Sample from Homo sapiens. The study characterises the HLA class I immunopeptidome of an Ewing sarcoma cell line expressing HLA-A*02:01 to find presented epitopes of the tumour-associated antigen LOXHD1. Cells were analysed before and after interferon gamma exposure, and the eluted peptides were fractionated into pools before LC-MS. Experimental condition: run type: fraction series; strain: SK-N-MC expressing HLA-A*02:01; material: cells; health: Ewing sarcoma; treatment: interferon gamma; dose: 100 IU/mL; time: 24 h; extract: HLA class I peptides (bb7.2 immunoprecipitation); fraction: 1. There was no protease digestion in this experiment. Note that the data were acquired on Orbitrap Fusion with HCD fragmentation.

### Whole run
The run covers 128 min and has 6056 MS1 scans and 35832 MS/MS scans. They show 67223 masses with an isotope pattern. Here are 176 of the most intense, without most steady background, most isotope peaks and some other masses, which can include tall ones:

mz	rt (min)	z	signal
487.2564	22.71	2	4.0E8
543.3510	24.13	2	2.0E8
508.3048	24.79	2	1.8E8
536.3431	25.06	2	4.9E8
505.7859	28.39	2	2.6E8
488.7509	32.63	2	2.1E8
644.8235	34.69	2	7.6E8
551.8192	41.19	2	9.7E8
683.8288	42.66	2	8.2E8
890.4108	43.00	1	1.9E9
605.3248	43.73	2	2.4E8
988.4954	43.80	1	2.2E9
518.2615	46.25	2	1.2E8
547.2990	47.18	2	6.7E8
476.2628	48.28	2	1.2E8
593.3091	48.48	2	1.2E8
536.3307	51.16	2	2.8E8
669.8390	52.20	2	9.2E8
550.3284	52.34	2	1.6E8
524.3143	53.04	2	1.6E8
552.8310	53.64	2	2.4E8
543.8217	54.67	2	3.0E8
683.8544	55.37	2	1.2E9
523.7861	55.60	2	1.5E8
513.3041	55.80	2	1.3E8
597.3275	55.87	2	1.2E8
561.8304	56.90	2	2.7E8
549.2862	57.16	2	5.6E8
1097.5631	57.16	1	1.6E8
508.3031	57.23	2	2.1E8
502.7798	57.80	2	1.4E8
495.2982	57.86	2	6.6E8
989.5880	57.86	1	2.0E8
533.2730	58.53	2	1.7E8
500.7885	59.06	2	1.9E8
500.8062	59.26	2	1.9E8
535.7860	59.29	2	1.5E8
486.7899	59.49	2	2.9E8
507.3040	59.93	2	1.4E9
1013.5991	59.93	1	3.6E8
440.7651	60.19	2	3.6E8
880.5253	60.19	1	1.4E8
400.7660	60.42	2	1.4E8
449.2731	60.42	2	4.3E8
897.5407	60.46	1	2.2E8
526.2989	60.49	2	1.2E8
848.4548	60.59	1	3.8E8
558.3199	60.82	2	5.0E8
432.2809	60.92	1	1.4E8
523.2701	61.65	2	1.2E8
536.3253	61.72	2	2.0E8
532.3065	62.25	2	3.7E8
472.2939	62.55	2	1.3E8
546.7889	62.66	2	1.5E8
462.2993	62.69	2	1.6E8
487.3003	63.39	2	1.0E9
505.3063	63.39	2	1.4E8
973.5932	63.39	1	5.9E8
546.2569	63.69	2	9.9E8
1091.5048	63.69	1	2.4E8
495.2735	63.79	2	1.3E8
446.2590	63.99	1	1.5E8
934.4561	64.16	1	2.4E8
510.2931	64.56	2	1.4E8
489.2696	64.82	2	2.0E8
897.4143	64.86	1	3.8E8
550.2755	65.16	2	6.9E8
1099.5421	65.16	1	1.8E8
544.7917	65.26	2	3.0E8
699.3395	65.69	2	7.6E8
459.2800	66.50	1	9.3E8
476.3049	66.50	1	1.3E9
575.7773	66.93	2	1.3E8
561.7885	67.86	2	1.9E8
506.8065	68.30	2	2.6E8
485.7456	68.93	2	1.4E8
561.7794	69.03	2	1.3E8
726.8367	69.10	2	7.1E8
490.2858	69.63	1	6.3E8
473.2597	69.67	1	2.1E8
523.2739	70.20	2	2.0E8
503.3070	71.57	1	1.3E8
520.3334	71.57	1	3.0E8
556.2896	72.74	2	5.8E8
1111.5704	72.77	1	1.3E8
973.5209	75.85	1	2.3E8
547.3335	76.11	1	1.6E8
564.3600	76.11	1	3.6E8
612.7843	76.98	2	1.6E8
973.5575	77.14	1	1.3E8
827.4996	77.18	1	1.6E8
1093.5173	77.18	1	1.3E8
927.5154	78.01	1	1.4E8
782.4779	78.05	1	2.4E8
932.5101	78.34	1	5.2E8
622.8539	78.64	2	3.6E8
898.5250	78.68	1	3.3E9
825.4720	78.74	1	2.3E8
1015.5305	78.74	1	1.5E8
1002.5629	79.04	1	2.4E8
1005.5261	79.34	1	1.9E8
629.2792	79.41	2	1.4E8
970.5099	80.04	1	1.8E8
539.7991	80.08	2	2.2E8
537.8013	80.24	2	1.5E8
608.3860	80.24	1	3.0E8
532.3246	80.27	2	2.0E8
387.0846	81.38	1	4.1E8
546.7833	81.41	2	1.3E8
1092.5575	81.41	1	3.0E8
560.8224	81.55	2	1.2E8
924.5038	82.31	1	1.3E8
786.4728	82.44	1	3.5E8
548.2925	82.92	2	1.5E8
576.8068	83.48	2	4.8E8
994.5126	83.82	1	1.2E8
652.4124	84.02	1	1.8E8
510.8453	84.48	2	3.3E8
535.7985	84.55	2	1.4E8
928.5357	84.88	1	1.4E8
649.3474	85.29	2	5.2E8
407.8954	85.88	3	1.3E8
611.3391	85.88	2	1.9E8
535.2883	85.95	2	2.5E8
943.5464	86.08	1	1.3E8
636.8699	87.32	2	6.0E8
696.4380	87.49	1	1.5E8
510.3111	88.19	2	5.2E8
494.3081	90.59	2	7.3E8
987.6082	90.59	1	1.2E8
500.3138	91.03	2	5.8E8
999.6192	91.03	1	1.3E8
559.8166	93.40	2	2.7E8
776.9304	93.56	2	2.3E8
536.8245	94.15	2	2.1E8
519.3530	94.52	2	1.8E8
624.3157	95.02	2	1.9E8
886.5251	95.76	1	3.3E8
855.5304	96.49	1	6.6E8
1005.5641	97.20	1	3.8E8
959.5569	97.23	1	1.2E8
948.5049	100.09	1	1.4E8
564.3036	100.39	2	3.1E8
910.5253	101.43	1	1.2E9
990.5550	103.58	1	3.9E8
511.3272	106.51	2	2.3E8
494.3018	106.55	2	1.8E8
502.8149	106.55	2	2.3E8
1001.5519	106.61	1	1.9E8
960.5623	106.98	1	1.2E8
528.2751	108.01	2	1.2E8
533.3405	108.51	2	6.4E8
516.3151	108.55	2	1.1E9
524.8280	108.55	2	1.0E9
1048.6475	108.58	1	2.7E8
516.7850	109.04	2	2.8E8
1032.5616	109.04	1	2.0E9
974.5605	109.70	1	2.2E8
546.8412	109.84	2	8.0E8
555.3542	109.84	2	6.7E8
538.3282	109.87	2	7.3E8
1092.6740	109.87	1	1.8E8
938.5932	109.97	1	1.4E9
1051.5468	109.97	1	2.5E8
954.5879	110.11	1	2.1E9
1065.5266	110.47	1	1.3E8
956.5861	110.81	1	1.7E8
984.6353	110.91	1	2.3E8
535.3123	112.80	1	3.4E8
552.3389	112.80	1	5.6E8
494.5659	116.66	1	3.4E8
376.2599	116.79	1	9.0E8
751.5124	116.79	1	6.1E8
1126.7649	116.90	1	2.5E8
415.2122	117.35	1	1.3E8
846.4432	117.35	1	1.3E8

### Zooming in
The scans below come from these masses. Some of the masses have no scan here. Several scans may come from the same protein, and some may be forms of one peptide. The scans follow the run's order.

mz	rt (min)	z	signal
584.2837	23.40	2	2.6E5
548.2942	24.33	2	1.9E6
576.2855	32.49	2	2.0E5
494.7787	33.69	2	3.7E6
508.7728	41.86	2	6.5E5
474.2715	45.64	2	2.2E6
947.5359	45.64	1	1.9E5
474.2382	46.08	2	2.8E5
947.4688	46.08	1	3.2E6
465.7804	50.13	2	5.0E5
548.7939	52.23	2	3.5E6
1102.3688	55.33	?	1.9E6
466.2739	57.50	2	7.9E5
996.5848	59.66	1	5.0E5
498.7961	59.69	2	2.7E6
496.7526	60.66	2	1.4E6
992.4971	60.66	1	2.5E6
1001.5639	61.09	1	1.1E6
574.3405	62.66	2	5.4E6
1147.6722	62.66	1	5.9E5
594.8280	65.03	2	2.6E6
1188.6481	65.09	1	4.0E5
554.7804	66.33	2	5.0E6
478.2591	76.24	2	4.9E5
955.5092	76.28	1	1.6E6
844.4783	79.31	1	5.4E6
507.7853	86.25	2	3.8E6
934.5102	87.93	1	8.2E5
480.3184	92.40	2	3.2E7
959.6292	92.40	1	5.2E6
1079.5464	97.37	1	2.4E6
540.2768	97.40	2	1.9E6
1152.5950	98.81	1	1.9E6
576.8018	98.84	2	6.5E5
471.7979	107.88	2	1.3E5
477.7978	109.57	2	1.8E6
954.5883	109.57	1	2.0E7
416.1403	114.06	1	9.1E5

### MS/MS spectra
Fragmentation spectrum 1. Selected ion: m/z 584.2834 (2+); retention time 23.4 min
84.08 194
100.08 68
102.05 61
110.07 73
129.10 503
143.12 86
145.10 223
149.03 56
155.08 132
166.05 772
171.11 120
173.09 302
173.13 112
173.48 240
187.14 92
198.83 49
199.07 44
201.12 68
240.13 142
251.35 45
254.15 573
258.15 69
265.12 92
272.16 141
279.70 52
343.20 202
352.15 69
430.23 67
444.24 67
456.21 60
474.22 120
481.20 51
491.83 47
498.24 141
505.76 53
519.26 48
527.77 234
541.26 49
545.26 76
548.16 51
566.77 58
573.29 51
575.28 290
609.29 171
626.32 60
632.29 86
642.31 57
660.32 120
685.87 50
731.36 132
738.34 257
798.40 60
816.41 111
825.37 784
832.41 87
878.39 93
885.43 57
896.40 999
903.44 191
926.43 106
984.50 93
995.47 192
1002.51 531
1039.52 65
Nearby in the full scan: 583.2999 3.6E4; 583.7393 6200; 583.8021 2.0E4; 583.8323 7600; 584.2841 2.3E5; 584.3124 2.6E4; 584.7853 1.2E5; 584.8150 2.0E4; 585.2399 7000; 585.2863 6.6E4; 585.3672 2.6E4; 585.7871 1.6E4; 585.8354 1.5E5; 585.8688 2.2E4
Labelled peaks: K-NH3 immonium at 84.08, E immonium at 102.05, internal VA-CO at 143.12, a2 at 145.10, b2-H2O at 155.08, y1 at 166.05, internal VA at 171.11, b2 at 173.09, y2-CH4SO at 201.12, internal EK-H2O at 240.13, b3-H2O at 254.15, internal EK at 258.15, y2 at 265.12, b3 at 272.16, b4 at 343.20, y3 at 352.15, b5 at 430.23, internal KESV at 444.24, internal SEKE at 474.22, y4 at 481.20, y9 2+ at 498.24, b6-H2O at 541.26, p-H2O 2+ at 575.28, y5 at 609.29, y6 at 738.34, b8-H2O at 798.40, b8 at 816.41, y7 at 825.37, y8-CH4SO at 832.41, y8-H2O at 878.39, b9-H2O at 885.43, y8 at 896.40, b9 at 903.44, b10-H2O at 984.50, y9 at 995.47, b10 at 1002.51
Matches:
- ATVASEKESVM(ox), 99%
From: Neutral amino acid transporter B(0) (SLC1A5, Q15758)

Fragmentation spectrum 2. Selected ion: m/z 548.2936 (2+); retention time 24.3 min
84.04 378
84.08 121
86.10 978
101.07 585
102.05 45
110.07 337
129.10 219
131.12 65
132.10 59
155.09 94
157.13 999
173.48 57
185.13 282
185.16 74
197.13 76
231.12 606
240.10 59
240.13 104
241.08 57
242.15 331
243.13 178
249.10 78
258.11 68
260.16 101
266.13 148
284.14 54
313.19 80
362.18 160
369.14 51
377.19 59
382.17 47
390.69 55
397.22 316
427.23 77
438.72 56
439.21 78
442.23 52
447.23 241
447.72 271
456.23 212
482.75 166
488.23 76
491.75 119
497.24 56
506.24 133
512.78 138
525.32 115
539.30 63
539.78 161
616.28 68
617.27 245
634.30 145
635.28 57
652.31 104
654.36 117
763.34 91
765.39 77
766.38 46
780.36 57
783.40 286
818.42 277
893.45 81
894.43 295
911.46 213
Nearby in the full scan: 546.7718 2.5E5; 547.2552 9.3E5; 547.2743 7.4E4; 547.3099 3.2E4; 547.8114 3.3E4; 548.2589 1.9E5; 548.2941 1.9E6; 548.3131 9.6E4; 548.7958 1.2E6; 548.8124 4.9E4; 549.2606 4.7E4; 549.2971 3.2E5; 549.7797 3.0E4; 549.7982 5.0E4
Labelled peaks: E-H2O immonium at 84.04, K-NH3 immonium at 84.08, L/I immonium at 86.10, Q immonium at 101.07, E immonium at 102.05, H immonium at 110.07, y1 at 132.10, a2 at 157.13, b2 at 185.13, internal QE-H2O at 240.10, y2-H2O at 242.15, y2-NH3 at 243.13, internal QE at 258.11, y2 at 260.16, internal HQ at 266.13, b3 at 313.19, y3 at 397.22, b4 at 442.23, y7-H2O 2+ at 447.23, y7-NH3 2+ at 447.72, y7 2+ at 456.23, b8 2+ at 482.75, y8 2+ at 512.78, y4 at 525.32, p-NH3 2+ at 539.78, y5 at 654.36, y6-H2O at 765.39, y6 at 783.40, b7-H2O at 818.42, y7-H2O at 893.45, y7-NH3 at 894.43, y7 at 911.46
Matches:
- ALQEEKHQL, 99%
From: G protein pathway suppressor 2 (GPS2, Q13227)

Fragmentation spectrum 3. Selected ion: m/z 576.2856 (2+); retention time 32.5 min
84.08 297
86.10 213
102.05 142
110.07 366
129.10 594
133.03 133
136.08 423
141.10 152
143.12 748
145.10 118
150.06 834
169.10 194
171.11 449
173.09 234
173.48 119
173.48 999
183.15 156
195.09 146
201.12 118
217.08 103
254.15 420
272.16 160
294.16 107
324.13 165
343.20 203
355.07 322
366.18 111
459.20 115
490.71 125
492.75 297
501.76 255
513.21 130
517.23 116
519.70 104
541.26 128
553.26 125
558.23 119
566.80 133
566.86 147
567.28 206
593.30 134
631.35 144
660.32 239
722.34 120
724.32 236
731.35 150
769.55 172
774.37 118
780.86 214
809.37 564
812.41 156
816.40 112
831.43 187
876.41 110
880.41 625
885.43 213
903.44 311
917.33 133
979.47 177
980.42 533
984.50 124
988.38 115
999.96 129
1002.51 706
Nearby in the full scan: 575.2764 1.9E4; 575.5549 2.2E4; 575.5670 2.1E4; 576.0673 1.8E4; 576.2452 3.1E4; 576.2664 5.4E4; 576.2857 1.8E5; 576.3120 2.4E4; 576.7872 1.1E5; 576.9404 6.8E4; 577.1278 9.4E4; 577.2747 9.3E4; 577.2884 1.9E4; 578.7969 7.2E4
Compared with scan 1, this peptide measures about 16.00 Da lighter. Shared peaks include that scan's b2, b3, b4, b9 and b10. Shifted by that mass: scan 1's y1 to 150.06, y5 to 593.30, y6 to 722.34, y7 to 809.37, y8 to 880.41.
Labelled peaks: K-NH3 immonium at 84.08, E immonium at 102.05, a2 at 145.10, y1 at 150.06, b2 at 173.09, b3-H2O at 254.15, b3 at 272.16, b4 at 343.20, b10-H2O 2+ at 492.75, b10 2+ at 501.76, b6-H2O at 541.26, p-H2O 2+ at 567.28, y5 at 593.30, y6 at 722.34, y7 at 809.37, y8 at 880.41, b9-H2O at 885.43, b9 at 903.44, y9 at 979.47, b10-H2O at 984.50, b10 at 1002.51
Matches:
- ATVASEKESVM, 99%
From: Neutral amino acid transporter B(0) (SLC1A5, Q15758)

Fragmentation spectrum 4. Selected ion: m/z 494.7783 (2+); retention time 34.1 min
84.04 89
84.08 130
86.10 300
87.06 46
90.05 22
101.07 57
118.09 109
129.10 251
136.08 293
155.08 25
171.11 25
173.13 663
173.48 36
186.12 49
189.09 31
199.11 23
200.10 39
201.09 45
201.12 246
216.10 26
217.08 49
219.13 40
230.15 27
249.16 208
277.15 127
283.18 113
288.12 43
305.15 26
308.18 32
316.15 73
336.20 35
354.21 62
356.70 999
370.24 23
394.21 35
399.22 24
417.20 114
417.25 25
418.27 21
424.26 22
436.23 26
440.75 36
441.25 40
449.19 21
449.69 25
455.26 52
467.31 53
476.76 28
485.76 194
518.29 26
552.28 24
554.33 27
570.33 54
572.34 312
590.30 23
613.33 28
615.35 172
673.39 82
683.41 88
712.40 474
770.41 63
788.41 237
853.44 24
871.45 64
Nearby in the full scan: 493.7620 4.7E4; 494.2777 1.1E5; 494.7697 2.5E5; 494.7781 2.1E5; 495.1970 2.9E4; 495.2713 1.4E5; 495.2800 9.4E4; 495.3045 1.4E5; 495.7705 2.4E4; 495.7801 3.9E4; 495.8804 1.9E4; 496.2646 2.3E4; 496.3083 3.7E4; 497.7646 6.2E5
Labelled peaks: K-NH3 immonium at 84.08, L/I immonium at 86.10, N immonium at 87.06, y1 at 118.09, Y immonium at 136.08, internal PT-CO at 171.11, internal PT at 199.11, internal TK at 230.15, a2 at 249.16, b2 at 277.15, y6 2+ at 308.18, y7 2+ at 356.70, y4 at 417.25, internal PPTK at 424.26, internal PTKN at 441.25, y5 at 518.29, y6 at 615.35, y7 at 712.40
Matches:
- YLPPTKNGV, 99%
From: E3 SUMO-protein ligase PIAS1 (PIAS1, O75925)
Looks chimeric with: SLDTPGKATV [z=2] - b2 at 201.12, y2 at 219.13, b3 at 316.15, b4 at 417.20, y4 at 418.27, y6 at 572.34, y7 at 673.39, b8 at 770.41, y8 at 788.41, b9 at 871.45

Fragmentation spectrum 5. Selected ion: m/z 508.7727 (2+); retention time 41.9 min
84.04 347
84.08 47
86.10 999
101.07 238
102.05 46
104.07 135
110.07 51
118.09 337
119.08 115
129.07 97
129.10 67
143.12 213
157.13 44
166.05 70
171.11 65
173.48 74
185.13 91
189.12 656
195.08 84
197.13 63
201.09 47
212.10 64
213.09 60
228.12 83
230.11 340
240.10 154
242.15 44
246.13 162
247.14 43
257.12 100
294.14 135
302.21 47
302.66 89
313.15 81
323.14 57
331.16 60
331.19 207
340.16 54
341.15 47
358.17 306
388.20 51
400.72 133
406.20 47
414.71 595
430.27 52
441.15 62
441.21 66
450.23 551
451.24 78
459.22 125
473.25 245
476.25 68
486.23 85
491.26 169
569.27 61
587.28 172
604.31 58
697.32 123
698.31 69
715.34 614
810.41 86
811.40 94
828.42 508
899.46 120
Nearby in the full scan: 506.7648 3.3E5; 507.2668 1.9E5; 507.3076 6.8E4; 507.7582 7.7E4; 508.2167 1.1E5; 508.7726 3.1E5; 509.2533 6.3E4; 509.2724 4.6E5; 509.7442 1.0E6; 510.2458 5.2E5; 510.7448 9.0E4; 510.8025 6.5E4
Labelled peaks: Q-NH3 immonium at 84.04, L/I immonium at 86.10, Q immonium at 101.07, y1 at 118.09, internal IA-CO at 157.13, y2-H2O at 171.11, internal IA at 185.13, y2 at 189.12, b2-H2O at 212.10, b2-NH3 at 213.09, b2 at 230.11, internal QI at 242.15, internal QQ at 257.12, y3 at 302.21, b3-H2O at 313.15, b3 at 331.16, internal QTQ-H2O at 340.16, internal QTQ at 358.17, y4 at 430.27, b4-H2O at 441.21, b4 at 459.22, internal QTQQ at 486.23, b5-H2O at 569.27, b5 at 587.28, b6-H2O at 697.32, b6-NH3 at 698.31, b6 at 715.34, b7-H2O at 810.41, b7-NH3 at 811.40, b7 at 828.42, b8 at 899.46
Matches:
- TQTQQQIAV, 98%
From: Nuclear transcription factor Y subunit alpha (NFYA, P23511)

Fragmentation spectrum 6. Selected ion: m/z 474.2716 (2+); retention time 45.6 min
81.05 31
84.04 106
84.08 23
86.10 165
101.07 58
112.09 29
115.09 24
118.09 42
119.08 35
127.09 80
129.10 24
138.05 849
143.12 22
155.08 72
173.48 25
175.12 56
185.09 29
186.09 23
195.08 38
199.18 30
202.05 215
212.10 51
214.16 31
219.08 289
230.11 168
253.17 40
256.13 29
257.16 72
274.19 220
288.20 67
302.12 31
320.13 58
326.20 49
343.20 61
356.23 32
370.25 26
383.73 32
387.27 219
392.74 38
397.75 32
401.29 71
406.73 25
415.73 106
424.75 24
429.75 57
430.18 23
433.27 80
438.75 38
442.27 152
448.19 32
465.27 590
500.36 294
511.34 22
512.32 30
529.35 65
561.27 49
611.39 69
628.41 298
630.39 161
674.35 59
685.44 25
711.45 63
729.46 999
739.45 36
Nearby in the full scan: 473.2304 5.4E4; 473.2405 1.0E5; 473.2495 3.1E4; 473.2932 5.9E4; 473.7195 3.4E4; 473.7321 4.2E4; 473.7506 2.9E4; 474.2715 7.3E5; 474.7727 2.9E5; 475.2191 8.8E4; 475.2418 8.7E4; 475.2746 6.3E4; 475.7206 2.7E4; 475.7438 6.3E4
Labelled peaks: Q-NH3 immonium at 84.04, L/I immonium at 86.10, Q immonium at 101.07, R-NH3 immonium at 112.09, y1 at 118.09, b2-CH4SO at 155.08, internal TQ-H2O at 212.10, b2 at 219.08, internal TQ at 230.11, b3-CH4SO at 256.13, y2-NH3 at 257.16, y2 at 274.19, b3-H2O at 302.12, b3 at 320.13, internal TQI at 343.20, y6-H2O 2+ at 356.23, y3-NH3 at 370.25, y3 at 387.27, b7-H2O 2+ at 406.73, b7 2+ at 415.73, y7-H2O 2+ at 429.75, b4-H2O at 430.18, y7 2+ at 438.75, p-CH4SO 2+ at 442.27, b4 at 448.19, p-H2O 2+ at 465.27, y4 at 500.36, internal QIIR at 511.34, b5 at 561.27, y5-NH3 at 611.39, y5 at 628.41, b6 at 674.35, y6-H2O at 711.45, y6 at 729.46
Matches:
- AM(ox)TQIIRV, 99%
From: Nuclear transcription factor Y subunit alpha (NFYA, P23511)

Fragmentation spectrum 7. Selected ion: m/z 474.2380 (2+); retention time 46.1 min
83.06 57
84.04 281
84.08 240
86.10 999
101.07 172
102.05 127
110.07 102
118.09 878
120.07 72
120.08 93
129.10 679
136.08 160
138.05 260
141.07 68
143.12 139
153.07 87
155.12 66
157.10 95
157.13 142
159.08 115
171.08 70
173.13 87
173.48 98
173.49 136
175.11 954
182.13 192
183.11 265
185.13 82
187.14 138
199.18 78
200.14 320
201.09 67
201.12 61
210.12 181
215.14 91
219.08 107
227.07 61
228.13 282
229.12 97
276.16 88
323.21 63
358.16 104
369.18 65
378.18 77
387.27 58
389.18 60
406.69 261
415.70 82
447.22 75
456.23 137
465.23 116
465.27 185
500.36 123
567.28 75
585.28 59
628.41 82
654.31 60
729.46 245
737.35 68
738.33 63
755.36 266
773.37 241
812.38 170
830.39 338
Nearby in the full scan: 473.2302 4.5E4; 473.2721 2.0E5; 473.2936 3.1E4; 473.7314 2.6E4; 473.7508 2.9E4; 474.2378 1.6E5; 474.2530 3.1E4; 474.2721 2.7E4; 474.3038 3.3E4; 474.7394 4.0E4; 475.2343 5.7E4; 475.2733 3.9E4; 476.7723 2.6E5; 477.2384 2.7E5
Labelled peaks: E-H2O immonium at 84.04, L/I immonium at 86.10, a1 at 101.07, E immonium at 102.05, y1 at 118.09, internal TG-H2O at 141.07, y2-H2O at 157.10, internal TG at 159.08, y2 at 175.11, a2 at 200.14, b2-H2O at 210.12, b2 at 228.13, y3 at 276.16, b3-H2O at 323.21, internal IED at 358.16, p-H2O 2+ at 465.23, b5-H2O at 567.28, b5 at 585.28, b6-H2O at 654.31, b7-H2O at 755.36, b7 at 773.37, b8-H2O at 812.38, b8 at 830.39
Matches:
- QVIEDSTGV, 99%
From: Fibronectin type III domain-containing protein 3B (FNDC3B, Q53EP0)
Looks chimeric with: AM(ox)TQIIRV [z=2] - b2 at 219.08, y3 at 387.27, y4 at 500.36, y5 at 628.41, y6 at 729.46

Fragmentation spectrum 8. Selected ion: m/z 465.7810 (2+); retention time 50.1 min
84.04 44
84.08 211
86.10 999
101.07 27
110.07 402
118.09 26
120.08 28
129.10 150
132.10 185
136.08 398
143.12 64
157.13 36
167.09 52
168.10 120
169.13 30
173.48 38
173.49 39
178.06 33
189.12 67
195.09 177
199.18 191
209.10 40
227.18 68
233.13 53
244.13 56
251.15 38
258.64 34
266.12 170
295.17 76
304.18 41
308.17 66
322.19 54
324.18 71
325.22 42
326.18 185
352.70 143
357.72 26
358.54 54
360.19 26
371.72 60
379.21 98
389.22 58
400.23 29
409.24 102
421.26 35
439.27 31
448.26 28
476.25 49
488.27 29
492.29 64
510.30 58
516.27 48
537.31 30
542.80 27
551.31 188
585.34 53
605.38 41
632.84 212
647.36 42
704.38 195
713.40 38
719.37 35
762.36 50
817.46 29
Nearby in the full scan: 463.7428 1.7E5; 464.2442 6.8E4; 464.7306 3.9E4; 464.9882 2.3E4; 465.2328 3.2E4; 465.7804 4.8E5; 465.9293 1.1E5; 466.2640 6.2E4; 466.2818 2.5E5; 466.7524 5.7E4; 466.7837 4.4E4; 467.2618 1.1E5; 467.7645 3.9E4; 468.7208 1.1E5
Labelled peaks: L/I immonium at 86.10, H immonium at 110.07, y1 at 132.10, internal GH-CO at 167.09, y2 at 189.12, internal GH at 195.09, a2 at 199.18, internal HA at 209.10, b2 at 227.18, internal IH at 251.15, internal GHA at 266.12, y3-H2O at 308.17, internal HAI at 322.19, y6 2+ at 324.18, y3 at 326.18, y7 2+ at 352.70, b7 2+ at 371.72, internal LGHA at 379.21, b8 2+ at 400.23, y8 2+ at 409.24, b4 at 421.26, y4 at 439.27, b5 at 492.29, y5 at 510.30, b6 at 605.38, y6 at 647.36, y7 at 704.38, y8 at 817.46
Matches:
- LLGHAIHGL, 99%
From: Neutral amino acid transporter B(0) (SLC1A5, Q15758)

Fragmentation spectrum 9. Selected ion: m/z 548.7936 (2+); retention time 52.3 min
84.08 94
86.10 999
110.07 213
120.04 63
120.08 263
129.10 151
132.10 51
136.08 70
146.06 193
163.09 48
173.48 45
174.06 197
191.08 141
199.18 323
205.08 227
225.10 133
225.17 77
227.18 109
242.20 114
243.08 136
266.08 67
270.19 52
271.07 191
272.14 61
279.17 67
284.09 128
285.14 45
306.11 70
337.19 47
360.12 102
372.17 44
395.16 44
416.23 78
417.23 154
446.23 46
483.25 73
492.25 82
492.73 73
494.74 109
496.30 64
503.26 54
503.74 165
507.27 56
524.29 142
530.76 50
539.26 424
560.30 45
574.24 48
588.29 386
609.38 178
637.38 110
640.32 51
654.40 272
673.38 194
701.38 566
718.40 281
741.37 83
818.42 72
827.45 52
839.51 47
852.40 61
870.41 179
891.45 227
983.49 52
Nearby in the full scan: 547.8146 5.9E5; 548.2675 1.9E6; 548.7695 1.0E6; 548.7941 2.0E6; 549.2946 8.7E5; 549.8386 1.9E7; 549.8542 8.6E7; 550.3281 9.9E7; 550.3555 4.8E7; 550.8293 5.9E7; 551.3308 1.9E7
Labelled peaks: L/I immonium at 86.10, H immonium at 110.07, F immonium at 120.08, y1 at 132.10, a2 at 199.18, b2 at 227.18, y2 at 279.17, internal SHF at 372.17, y3 at 416.23, b8 2+ at 483.25, y8 2+ at 492.25, y4 at 503.26, y5 at 640.32, y6 at 741.37, b7 at 818.42, y7-H2O at 852.40, y7 at 870.41, y8 at 983.49
Matches:
- LLETHSHFL, 99%
From: Rho guanine nucleotide exchange factor 18 (ARHGEF18, Q6ZSZ5)

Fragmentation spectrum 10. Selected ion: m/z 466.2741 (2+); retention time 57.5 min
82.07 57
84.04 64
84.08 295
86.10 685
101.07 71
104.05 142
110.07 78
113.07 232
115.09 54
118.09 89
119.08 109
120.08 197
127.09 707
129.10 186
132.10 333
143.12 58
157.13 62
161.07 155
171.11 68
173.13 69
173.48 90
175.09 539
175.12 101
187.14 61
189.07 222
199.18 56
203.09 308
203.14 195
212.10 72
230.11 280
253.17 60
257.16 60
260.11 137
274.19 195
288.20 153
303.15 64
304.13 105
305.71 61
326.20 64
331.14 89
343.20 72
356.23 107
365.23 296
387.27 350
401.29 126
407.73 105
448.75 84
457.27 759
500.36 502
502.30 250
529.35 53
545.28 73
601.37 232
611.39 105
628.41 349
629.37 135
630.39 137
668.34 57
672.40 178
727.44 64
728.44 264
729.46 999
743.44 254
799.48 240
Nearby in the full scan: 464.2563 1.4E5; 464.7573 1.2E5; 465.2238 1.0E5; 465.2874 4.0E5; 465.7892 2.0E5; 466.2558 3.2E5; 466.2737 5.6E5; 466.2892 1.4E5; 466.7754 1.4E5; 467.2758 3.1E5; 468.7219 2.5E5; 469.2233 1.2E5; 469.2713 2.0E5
Against scan 6, the neutral mass is about 16.00 Da lighter. Shared peaks include that scan's y1, y2, y3, y4, y5 and y6. Shifted by that mass, divided by the ion's charge: scan 6's b2 to 203.09, b3 to 304.13, b5 to 545.28, b7 2+ to 407.73.
Labelled peaks: Q-NH3 immonium at 84.04, L/I immonium at 86.10, Q immonium at 101.07, M immonium at 104.05, y1 at 118.09, a2 at 175.09, b2 at 203.09, internal TQ-H2O at 212.10, internal TQ at 230.11, y2-NH3 at 257.16, y2 at 274.19, b3 at 304.13, internal TQI at 343.20, y6-H2O 2+ at 356.23, y6 2+ at 365.23, y3 at 387.27, b7 2+ at 407.73, p-H2O 2+ at 457.27, y4 at 500.36, b5 at 545.28, y5-NH3 at 611.39, y5 at 628.41, y6 at 729.46
Matches:
- AMTQIIRV, 99%
From: Nuclear transcription factor Y subunit alpha (NFYA, P23511)
Looks chimeric with: GMAAVVDRI [z=2] - y1 at 132.10, b2 at 189.07, b3 at 260.11, y2 at 288.20, b4 at 331.14, y4 at 502.30, y5 at 601.37, y6 at 672.40, y7 at 743.44

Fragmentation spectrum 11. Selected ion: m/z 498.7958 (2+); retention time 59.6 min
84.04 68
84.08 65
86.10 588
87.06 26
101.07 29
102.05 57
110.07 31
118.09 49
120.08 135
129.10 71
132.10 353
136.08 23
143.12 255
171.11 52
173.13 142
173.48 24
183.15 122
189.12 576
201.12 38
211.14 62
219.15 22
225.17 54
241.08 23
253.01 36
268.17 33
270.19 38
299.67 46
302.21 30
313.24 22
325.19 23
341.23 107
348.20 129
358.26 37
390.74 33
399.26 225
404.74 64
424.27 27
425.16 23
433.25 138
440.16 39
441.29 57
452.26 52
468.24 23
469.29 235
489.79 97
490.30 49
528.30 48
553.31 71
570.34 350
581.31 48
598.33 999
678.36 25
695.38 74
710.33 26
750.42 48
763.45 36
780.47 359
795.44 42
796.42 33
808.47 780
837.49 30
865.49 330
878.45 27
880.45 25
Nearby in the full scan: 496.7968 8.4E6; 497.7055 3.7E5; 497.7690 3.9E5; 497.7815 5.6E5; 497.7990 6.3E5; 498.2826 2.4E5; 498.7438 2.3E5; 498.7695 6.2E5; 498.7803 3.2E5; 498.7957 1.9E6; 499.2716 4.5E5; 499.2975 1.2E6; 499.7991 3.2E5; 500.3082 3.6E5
Labelled peaks: E-H2O immonium at 84.04, L/I immonium at 86.10, Q immonium at 101.07, E immonium at 102.05, y1 at 132.10, y2-H2O at 171.11, internal PL-CO at 183.15, y2 at 189.12, internal PL at 211.14, internal PLG at 268.17, b2 at 270.19, b5 2+ at 299.67, y3 at 302.21, a3 at 313.24, b3 at 341.23, b6 2+ at 348.20, y4 at 399.26, b7 2+ at 404.74, b8 2+ at 433.25, a4 at 441.29, b4-NH3 at 452.26, b4 at 469.29, p-H2O 2+ at 489.79, y5 at 528.30, a5 at 570.34, b5-NH3 at 581.31, b5 at 598.33, b6-NH3 at 678.36, b6 at 695.38, a7 at 780.47, b7 at 808.47, a8 at 837.49, b8 at 865.49
Matches:
- RLAQEPLGL, 99%
From: Ribosome biogenesis protein NOP53 (NOP53, Q9NZM5)

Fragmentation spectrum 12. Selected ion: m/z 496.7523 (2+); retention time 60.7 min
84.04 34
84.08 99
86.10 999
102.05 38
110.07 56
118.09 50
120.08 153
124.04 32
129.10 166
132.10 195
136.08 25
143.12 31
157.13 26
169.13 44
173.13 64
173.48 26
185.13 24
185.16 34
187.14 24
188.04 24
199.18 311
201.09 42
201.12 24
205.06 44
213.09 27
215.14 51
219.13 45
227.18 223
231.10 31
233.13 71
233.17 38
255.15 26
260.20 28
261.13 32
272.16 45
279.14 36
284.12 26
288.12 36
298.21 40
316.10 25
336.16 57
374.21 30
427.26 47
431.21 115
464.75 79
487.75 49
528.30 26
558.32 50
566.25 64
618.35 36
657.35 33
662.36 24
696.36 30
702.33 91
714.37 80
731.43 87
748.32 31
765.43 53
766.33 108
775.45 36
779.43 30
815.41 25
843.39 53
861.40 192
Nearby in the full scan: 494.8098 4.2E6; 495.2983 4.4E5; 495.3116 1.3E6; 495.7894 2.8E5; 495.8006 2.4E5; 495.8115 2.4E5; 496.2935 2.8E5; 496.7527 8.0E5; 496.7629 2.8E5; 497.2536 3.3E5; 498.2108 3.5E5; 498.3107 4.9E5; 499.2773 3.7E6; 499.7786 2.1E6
Labelled peaks: E-H2O immonium at 84.04, L/I immonium at 86.10, E immonium at 102.05, y1 at 132.10, internal LA-CO at 157.13, internal LA at 185.13, a2 at 199.18, internal AE at 201.09, internal GM(ox) at 205.06, internal ET-H2O at 213.09, y2-CH4SO at 215.14, b2 at 227.18, internal ET at 231.10, y2-H2O at 261.13, y3-CH4SO at 272.16, y2 at 279.14, internal TEG at 288.12, b3 at 298.21, y3 at 336.16, b4 at 427.26, p-CH4SO 2+ at 464.75, p-H2O 2+ at 487.75, b5 at 528.30, y5 at 566.25, b6 at 657.35, b7-H2O at 696.36, y7-CH4SO at 702.33, b7 at 714.37, y7-H2O at 748.32, y7 at 766.33, y8-CH4SO at 815.41, b8-H2O at 843.39, b8 at 861.40
Matches:
- ILAETEGM(ox)L, 99%
From: Ribosome-binding protein 1 (RRBP1, Q9P2E9)

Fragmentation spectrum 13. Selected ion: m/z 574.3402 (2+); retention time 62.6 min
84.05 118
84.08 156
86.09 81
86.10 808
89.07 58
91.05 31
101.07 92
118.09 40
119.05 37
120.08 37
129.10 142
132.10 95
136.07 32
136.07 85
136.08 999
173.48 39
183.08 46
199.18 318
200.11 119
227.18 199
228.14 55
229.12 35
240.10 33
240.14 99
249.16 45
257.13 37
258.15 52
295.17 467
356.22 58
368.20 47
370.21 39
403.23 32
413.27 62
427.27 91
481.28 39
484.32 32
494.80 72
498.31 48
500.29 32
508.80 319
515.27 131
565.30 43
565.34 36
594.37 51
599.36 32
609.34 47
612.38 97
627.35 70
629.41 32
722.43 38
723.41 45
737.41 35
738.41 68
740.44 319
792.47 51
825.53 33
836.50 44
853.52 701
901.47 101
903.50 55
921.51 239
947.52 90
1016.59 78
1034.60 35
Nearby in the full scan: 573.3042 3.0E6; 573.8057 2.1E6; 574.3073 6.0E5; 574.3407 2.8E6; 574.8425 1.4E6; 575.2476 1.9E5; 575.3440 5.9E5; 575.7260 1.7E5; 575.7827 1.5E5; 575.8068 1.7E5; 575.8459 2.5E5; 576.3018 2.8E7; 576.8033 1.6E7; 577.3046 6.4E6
Labelled peaks: E-H2O immonium at 84.05, K-NH3 immonium at 84.08, L/I immonium at 86.10, Q immonium at 101.07, y1 at 132.10, Y immonium at 136.08, a2 at 199.18, b2 at 227.18, internal EK-H2O at 240.14, internal QQ at 257.13, internal EK at 258.15, y2 at 295.17, b3 at 356.22, internal QQI at 370.21, b7 2+ at 427.27, b4 at 484.32, internal KQQI at 498.31, b8-NH3 2+ at 500.29, b8 2+ at 508.80, p-H2O 2+ at 565.34, b5-H2O at 594.37, b5 at 612.38, b6-H2O at 722.43, b6-NH3 at 723.41, b6 at 740.44, y6 at 792.47, a7 at 825.53, b7-NH3 at 836.50, b7 at 853.52, y7-H2O at 903.50, y7 at 921.51, b8 at 1016.59, y8 at 1034.60
Matches:
- LLEKQQIYL, 99%
From: Rho guanine nucleotide exchange factor 18 (ARHGEF18, Q6ZSZ5)

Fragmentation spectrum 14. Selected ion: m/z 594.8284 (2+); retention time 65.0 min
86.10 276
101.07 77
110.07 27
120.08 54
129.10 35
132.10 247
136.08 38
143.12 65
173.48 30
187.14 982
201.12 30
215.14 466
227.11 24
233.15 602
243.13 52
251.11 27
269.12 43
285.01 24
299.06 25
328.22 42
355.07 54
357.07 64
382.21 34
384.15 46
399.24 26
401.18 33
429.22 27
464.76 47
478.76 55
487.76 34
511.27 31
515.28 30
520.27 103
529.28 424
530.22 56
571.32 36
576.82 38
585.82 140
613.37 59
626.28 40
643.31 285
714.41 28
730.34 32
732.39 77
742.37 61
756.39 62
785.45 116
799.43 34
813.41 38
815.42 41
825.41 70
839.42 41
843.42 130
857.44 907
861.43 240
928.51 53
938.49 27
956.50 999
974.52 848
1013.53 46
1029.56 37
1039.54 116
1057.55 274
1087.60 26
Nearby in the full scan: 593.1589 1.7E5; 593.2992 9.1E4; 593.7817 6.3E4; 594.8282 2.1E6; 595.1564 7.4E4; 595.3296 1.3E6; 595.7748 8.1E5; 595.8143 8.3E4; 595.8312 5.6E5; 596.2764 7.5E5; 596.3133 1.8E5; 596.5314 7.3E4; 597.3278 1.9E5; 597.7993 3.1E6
Labelled peaks: L/I immonium at 86.10, y1 at 132.10, a2 at 187.14, internal VT at 201.12, b2 at 215.14, y2 at 233.15, internal LE at 243.13, b3 at 328.22, internal LER at 399.24, internal RED at 401.18, b7 2+ at 429.22, b8 2+ at 478.76, y8 2+ at 487.76, b9-H2O 2+ at 520.27, b9 2+ at 529.28, internal ERED at 530.22, p-H2O 2+ at 585.82, b5 at 613.37, y6 at 732.39, b7-H2O at 839.42, y7-H2O at 843.42, b7 at 857.44, y7 at 861.43, a8 at 928.51, b8-H2O at 938.49, b8 at 956.50, y8 at 974.52, a9 at 1029.56, b9-H2O at 1039.54, b9 at 1057.55, y9 at 1087.60
Matches:
- TLLEREDVTL, 99%
From: Serine/threonine-protein phosphatase 6 regulatory subunit 3 (PPP6R3, Q5H9R7)

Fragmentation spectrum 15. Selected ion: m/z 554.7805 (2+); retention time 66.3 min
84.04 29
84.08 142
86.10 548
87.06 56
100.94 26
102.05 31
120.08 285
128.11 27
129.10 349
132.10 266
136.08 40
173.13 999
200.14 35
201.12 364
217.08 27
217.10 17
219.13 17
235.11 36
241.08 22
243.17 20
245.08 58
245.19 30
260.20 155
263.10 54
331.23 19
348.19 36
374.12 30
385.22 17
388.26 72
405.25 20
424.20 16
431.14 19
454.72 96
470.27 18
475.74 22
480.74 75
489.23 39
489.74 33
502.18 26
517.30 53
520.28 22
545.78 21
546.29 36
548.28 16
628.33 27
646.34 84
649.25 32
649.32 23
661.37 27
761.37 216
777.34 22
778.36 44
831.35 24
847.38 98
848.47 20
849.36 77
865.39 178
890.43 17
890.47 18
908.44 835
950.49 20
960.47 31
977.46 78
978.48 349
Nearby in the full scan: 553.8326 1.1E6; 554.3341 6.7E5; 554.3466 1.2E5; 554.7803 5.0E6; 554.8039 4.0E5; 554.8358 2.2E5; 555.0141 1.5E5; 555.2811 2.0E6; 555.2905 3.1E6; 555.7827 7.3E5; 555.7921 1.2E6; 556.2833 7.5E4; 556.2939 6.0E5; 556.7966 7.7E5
Labelled peaks: E-H2O immonium at 84.04, K-NH3 immonium at 84.08, L/I immonium at 86.10, E immonium at 102.05, F immonium at 120.08, y1 at 132.10, a2 at 173.13, internal AK at 200.14, b2 at 201.12, internal DE-CO at 217.08, internal FD-CO at 235.11, y2-NH3 at 243.17, internal DE at 245.08, y2 at 260.20, internal FD at 263.10, y3 at 331.23, b3 at 348.19, internal DEE at 374.12, y4 at 388.26, internal DEEG at 431.14, y8 2+ at 454.72, b9 2+ at 489.23, y5 at 517.30, p-H2O 2+ at 545.78, y6-H2O at 628.33, y6 at 646.34, y7 at 761.37, b8-H2O at 831.35, b8 at 849.36, y8-H2O at 890.43, y8 at 908.44, b9 at 977.46
Matches:
- SLFDEEGAKI, 99%
From: Phosphoglycerate kinase 1 (PGK1, P00558) (or a close relative)
Looks chimeric with: KLYDEESLL [z=2] - y2 at 245.19, b3 at 405.25, b4 at 520.28, b5 at 649.32, b6 at 778.36, b7 at 865.39, b8 at 978.48

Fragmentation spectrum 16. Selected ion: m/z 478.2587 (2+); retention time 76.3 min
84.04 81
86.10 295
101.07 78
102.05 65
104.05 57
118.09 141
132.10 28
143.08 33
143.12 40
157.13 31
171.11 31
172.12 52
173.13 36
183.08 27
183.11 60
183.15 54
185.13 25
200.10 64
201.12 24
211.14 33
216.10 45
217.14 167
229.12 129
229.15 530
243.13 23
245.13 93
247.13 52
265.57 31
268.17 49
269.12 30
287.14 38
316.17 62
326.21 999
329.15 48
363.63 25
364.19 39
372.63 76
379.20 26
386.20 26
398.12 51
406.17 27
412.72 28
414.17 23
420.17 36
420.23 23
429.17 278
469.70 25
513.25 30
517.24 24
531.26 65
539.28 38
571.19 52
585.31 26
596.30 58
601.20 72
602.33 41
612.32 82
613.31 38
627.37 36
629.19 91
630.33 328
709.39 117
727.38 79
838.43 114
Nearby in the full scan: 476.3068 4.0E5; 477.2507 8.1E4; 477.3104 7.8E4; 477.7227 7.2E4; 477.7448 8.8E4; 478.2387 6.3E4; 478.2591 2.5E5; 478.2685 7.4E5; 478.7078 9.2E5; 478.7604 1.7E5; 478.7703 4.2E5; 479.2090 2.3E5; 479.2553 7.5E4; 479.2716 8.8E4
Labelled peaks: E-H2O immonium at 84.04, L/I immonium at 86.10, Q immonium at 101.07, E immonium at 102.05, y1 at 118.09, b2-NH3 at 183.08, b2 at 200.10, y2-H2O at 229.12, y2 at 247.13, internal PLG at 268.17, b3 at 329.15, b5 at 539.28, b6 at 596.30, y6 at 627.37, b7 at 709.39, b8 at 838.43
Matches:
- AQEPLGLEV, 99%
From: Ribosome biogenesis protein NOP53 (NOP53, Q9NZM5)

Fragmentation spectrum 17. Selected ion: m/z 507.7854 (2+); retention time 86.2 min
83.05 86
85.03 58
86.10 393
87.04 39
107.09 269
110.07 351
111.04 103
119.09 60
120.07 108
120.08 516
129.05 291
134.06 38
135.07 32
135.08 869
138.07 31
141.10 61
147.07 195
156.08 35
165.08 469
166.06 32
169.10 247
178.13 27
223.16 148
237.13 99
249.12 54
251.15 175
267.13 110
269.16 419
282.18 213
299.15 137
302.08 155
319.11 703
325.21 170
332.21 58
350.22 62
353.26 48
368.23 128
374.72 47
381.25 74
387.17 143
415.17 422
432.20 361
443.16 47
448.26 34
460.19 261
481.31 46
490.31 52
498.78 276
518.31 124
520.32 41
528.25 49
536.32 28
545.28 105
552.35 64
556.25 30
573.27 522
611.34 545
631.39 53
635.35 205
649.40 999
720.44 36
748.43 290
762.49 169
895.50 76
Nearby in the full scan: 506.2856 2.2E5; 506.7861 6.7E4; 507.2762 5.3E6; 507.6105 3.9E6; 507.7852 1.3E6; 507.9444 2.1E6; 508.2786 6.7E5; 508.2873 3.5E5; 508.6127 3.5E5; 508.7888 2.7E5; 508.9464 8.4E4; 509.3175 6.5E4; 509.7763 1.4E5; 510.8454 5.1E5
Labelled peaks: L/I immonium at 86.10, H immonium at 110.07, y1 at 120.07, F immonium at 120.08, a2 at 223.16, y2-H2O at 249.12, b2 at 251.15, y2 at 267.13, b3-H2O at 332.21, b3 at 350.22, b7 2+ at 374.72, b8 2+ at 448.26, p-H2O 2+ at 498.78, b5 at 520.32, b6 at 635.35, a7 at 720.44, b7 at 748.43, b8 at 895.50
Matches:
- HLVGIDIFT, 99%
From: Eukaryotic translation initiation factor 5A-1 (EIF5A, P63241) (or a close relative)

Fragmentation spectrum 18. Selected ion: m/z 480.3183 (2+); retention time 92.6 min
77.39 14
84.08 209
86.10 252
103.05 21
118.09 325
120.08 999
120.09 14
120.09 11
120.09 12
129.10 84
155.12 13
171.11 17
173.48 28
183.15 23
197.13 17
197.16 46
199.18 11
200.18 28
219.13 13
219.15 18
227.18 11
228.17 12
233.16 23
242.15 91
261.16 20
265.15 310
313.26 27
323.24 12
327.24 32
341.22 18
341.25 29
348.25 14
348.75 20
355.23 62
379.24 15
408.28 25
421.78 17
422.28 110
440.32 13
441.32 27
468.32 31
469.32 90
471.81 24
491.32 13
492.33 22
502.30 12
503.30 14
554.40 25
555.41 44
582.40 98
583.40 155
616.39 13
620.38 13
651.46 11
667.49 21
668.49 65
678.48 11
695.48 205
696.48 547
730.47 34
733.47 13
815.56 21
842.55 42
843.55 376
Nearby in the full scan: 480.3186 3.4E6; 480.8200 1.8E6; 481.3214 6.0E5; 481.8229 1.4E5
Labelled peaks: K-NH3 immonium at 84.08, L/I immonium at 86.10, y1 at 118.09, F immonium at 120.08, internal LG at 171.11, internal LL-CO at 199.18, a2 at 200.18, internal LL at 227.18, b2 at 228.17, internal LF-CO at 233.16, internal LGA at 242.15, internal LF at 261.16, y2 at 265.15, a3 at 313.26, b3-H2O at 323.24, internal VLGA at 341.22, b3 at 341.25, b7 2+ at 348.25, internal LGAL at 355.23, b8 2+ at 421.78, a5 at 441.32, b5 at 469.32, y4 at 491.32, a6 at 554.40, b6 at 582.40, a7 at 667.49, b7 at 695.48, b8 at 842.55
Matches:
- KVLGALLFV, 99%
From: Trafficking protein particle complex subunit 5 (TRAPPC5, Q8IUR0)

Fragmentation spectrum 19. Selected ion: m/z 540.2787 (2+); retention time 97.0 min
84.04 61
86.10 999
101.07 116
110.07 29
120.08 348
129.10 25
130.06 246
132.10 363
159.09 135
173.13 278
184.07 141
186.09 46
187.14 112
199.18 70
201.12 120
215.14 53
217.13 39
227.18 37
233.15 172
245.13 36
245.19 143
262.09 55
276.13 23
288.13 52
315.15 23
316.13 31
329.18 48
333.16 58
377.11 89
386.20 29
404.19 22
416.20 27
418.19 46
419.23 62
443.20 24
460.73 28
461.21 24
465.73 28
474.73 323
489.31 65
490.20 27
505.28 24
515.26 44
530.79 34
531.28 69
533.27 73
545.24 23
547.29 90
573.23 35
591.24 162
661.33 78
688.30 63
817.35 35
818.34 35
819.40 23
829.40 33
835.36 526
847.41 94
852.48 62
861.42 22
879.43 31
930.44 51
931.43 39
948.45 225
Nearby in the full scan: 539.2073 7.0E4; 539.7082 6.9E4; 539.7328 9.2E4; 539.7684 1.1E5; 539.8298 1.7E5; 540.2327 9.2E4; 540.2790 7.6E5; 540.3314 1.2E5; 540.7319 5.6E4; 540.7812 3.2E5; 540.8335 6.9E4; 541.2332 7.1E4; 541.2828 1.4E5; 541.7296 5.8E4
Labelled peaks: Q-NH3 immonium at 84.04, L/I immonium at 86.10, Q immonium at 101.07, F immonium at 120.08, y1 at 132.10, W immonium at 159.09, a2 at 173.13, internal QG at 186.09, b2 at 201.12, y2-H2O at 215.14, y2 at 233.15, internal FQ at 276.13, internal WT at 288.13, internal QW at 315.15, b3 at 329.18, internal QGF at 333.16, b4 at 386.20, internal QWT at 416.20, y3 at 419.23, internal QGFQ at 461.21, a5 at 505.28, b5-H2O at 515.26, p-H2O 2+ at 531.28, b5 at 533.27, y4 at 547.29, b6 at 661.33, b7-H2O at 829.40, b7 at 847.41, y7-H2O at 861.42, y7 at 879.43, b8-H2O at 930.44, b8-NH3 at 931.43, b8 at 948.45
Matches:
- TVQGFQWTL, 85%
- QGFLSQWTL, 10%
From: NBPF family member NBPF3 (NBPF3, Q9H094)

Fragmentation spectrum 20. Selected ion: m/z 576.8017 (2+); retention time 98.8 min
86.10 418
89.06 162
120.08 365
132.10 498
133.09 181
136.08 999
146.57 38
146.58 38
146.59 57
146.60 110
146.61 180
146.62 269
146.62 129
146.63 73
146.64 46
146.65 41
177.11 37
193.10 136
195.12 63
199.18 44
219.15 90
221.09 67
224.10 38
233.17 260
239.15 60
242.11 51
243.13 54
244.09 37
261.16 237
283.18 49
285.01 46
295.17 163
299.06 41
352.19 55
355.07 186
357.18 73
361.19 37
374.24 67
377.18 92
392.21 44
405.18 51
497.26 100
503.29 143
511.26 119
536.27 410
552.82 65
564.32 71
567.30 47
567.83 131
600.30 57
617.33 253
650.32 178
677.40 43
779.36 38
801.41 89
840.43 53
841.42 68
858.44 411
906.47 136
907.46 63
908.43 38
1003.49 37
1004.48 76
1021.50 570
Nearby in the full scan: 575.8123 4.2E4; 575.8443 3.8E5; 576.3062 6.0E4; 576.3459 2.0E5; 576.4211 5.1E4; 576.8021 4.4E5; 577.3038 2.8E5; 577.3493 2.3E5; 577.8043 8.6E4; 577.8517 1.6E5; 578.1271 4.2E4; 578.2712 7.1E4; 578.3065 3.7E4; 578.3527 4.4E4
Labelled peaks: L/I immonium at 86.10, F immonium at 120.08, y1 at 132.10, Y immonium at 136.08, internal GY-CO at 193.10, internal GY at 221.09, internal PSG-H2O at 224.10, a2 at 233.17, internal PSG at 242.11, internal LE at 243.13, internal EN at 244.09, b2 at 261.16, y2 at 295.17, y3 at 352.19, internal LEN at 357.18, b3 at 374.24, internal PSGY at 405.18, b4 at 503.29, y5 at 536.27, b5-NH3 at 600.30, b5 at 617.33, y6 at 650.32, y7 at 779.36, b7 at 801.41, b8-H2O at 840.43, b8-NH3 at 841.42, b8 at 858.44, b9-H2O at 1003.49, b9-NH3 at 1004.48, b9 at 1021.50
Matches:
- FLLENPSGYL, 99%
From: Dol-P-Man:Man(5)GlcNAc(2)-PP-Dol alpha-1,3-mannosyltransferase (ALG3, Q92685)

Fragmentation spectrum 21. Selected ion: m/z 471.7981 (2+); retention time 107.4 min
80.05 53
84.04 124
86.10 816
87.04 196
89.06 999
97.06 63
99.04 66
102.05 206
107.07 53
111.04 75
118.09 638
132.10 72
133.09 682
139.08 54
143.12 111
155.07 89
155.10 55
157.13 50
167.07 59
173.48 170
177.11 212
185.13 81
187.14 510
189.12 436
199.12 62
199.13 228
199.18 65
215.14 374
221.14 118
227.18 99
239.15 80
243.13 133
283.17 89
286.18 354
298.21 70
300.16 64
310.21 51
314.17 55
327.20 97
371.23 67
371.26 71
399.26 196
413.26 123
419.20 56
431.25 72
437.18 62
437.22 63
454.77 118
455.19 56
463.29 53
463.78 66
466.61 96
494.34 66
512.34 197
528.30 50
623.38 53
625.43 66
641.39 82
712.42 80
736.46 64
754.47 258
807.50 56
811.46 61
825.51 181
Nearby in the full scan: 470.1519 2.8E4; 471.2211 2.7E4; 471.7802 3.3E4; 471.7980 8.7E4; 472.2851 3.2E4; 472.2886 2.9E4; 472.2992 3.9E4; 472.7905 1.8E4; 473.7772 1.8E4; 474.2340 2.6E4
Labelled peaks: E-H2O immonium at 84.04, L/I immonium at 86.10, E immonium at 102.05, y1 at 118.09, internal LA-CO at 157.13, internal LA at 185.13, a2 at 187.14, y2 at 189.12, internal II-CO at 199.18, b2 at 215.14, internal II at 227.18, internal LE at 243.13, b3 at 286.18, internal LAI at 298.21, y3-H2O at 300.16, internal LEA at 314.17, a4 at 371.26, b4 at 399.26, y4 at 431.25, p-NH3 2+ at 463.29, b5-H2O at 494.34, b5 at 512.34, b6 at 625.43, b7-H2O at 736.46, b7 at 754.47, b8-H2O at 807.50, b8 at 825.51
Matches:
- TLAIILEAV, 99%
From: Neutral amino acid transporter B(0) (SLC1A5, Q15758)

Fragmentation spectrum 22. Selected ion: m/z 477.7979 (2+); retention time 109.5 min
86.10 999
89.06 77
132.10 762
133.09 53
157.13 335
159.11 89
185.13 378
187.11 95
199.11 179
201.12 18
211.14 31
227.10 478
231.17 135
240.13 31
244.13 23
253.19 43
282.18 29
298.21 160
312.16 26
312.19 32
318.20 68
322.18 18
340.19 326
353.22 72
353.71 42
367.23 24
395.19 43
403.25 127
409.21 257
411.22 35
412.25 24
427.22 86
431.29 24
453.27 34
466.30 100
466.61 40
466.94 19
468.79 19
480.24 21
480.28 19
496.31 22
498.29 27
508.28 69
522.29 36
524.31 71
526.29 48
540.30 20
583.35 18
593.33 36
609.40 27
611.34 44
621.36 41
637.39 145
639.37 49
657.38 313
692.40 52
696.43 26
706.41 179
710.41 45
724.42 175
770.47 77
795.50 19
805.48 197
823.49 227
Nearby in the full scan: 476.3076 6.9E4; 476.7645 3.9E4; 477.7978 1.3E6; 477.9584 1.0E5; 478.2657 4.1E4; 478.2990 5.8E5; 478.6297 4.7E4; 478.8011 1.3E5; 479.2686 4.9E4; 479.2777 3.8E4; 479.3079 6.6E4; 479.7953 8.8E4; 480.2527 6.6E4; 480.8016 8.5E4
Labelled peaks: L/I immonium at 86.10, y1 at 132.10, a2 at 157.13, internal SV-CO at 159.11, b2 at 185.13, internal SV at 187.11, internal PE-CO at 199.11, internal LS at 201.12, internal LP at 211.14, internal PE at 227.10, y2 at 231.17, b3 at 298.21, y3 at 318.20, internal LPE-H2O at 322.18, internal LPE at 340.19, internal PELS at 427.22, y4 at 431.29, internal LLPE at 453.27, p-H2O 2+ at 468.79, a5 at 496.31, b5 at 524.31, internal PELSV at 526.29, a6 at 609.40, b6 at 637.39, y6-H2O at 639.37, y6 at 657.38, a7 at 696.43, b7-H2O at 706.41, b7 at 724.42, y7 at 770.47, a8 at 795.50, b8-H2O at 805.48, b8 at 823.49
Matches:
- ALLPELSVL, 99%
From: Ribosome-binding protein 1 (RRBP1, Q9P2E9)

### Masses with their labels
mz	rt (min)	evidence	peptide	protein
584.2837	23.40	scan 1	ATVASEKESVM(ox)	SLC1A5
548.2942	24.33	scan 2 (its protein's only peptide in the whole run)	ALQEEKHQL	GPS2 (rests on one peptide)
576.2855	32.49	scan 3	ATVASEKESVM	SLC1A5
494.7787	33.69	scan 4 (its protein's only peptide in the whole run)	YLPPTKNGV	PIAS1 (rests on one peptide)
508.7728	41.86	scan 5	TQTQQQIAV	NFYA
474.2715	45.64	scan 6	AM(ox)TQIIRV	NFYA
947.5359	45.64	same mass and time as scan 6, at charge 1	AM(ox)TQIIRV	NFYA
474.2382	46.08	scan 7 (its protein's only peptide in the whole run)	QVIEDSTGV	FNDC3B (rests on one peptide)
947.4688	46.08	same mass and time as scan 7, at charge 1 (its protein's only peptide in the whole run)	QVIEDSTGV	FNDC3B (rests on one peptide)
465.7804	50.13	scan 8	LLGHAIHGL	SLC1A5
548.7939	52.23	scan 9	LLETHSHFL	ARHGEF18
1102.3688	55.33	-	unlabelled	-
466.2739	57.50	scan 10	AMTQIIRV	NFYA
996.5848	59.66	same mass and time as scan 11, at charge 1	RLAQEPLGL	NOP53
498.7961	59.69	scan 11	RLAQEPLGL	NOP53
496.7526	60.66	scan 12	ILAETEGM(ox)L	RRBP1
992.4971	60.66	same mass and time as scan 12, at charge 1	ILAETEGM(ox)L	RRBP1
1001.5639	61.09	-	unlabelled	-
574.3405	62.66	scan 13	LLEKQQIYL	ARHGEF18
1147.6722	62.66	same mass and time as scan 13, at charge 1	LLEKQQIYL	ARHGEF18
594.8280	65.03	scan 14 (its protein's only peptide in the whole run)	TLLEREDVTL	PPP6R3 (rests on one peptide)
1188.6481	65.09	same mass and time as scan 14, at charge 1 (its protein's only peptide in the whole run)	TLLEREDVTL	PPP6R3 (rests on one peptide)
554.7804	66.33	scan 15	SLFDEEGAKI	PGK1 (or a close relative)
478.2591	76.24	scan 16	AQEPLGLEV	NOP53
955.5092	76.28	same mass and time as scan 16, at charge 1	AQEPLGLEV	NOP53
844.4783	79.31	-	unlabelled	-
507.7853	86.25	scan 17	HLVGIDIFT	EIF5A (or a close relative)
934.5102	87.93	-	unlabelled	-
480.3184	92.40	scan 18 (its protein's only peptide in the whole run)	KVLGALLFV	TRAPPC5 (rests on one peptide)
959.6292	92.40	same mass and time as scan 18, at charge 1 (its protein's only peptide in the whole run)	KVLGALLFV	TRAPPC5 (rests on one peptide)
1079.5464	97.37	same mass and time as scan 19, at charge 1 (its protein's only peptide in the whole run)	TVQGFQWTL	NBPF3 (rests on one peptide)
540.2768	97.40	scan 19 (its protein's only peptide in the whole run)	TVQGFQWTL	NBPF3 (rests on one peptide)
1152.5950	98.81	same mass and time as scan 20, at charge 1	FLLENPSGYL	ALG3
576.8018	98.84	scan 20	FLLENPSGYL	ALG3
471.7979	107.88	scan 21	TLAIILEAV	SLC1A5
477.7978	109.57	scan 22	ALLPELSVL	RRBP1
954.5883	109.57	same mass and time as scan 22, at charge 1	ALLPELSVL	RRBP1
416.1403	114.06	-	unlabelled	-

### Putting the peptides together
- Scans 1, 3, 8 and 21: 3 peptides of Neutral amino acid transporter B(0) (SLC1A5, Q15758). These scans cover residues 310-318, 438-446 and 531-541 of its 541 residues.
- Scans 5, 6 and 10: 2 peptides of Nuclear transcription factor Y subunit alpha (NFYA, P23511). These scans cover residues 146-154 and 339-346 of its 347 residues.
- Scans 9 and 13: 2 peptides of Rho guanine nucleotide exchange factor 18 (ARHGEF18, Q6ZSZ5). These scans cover residues 498-506 and 831-839 of its 1361 residues.
- Scans 11 and 16: 2 peptides of Ribosome biogenesis protein NOP53 (NOP53, Q9NZM5). These scans cover residues 50-60 of its 478 residues.
- Scans 12 and 22: 2 peptides of Ribosome-binding protein 1 (RRBP1, Q9P2E9). These scans cover residues 1069-1077 and 1134-1142 of its 1410 residues.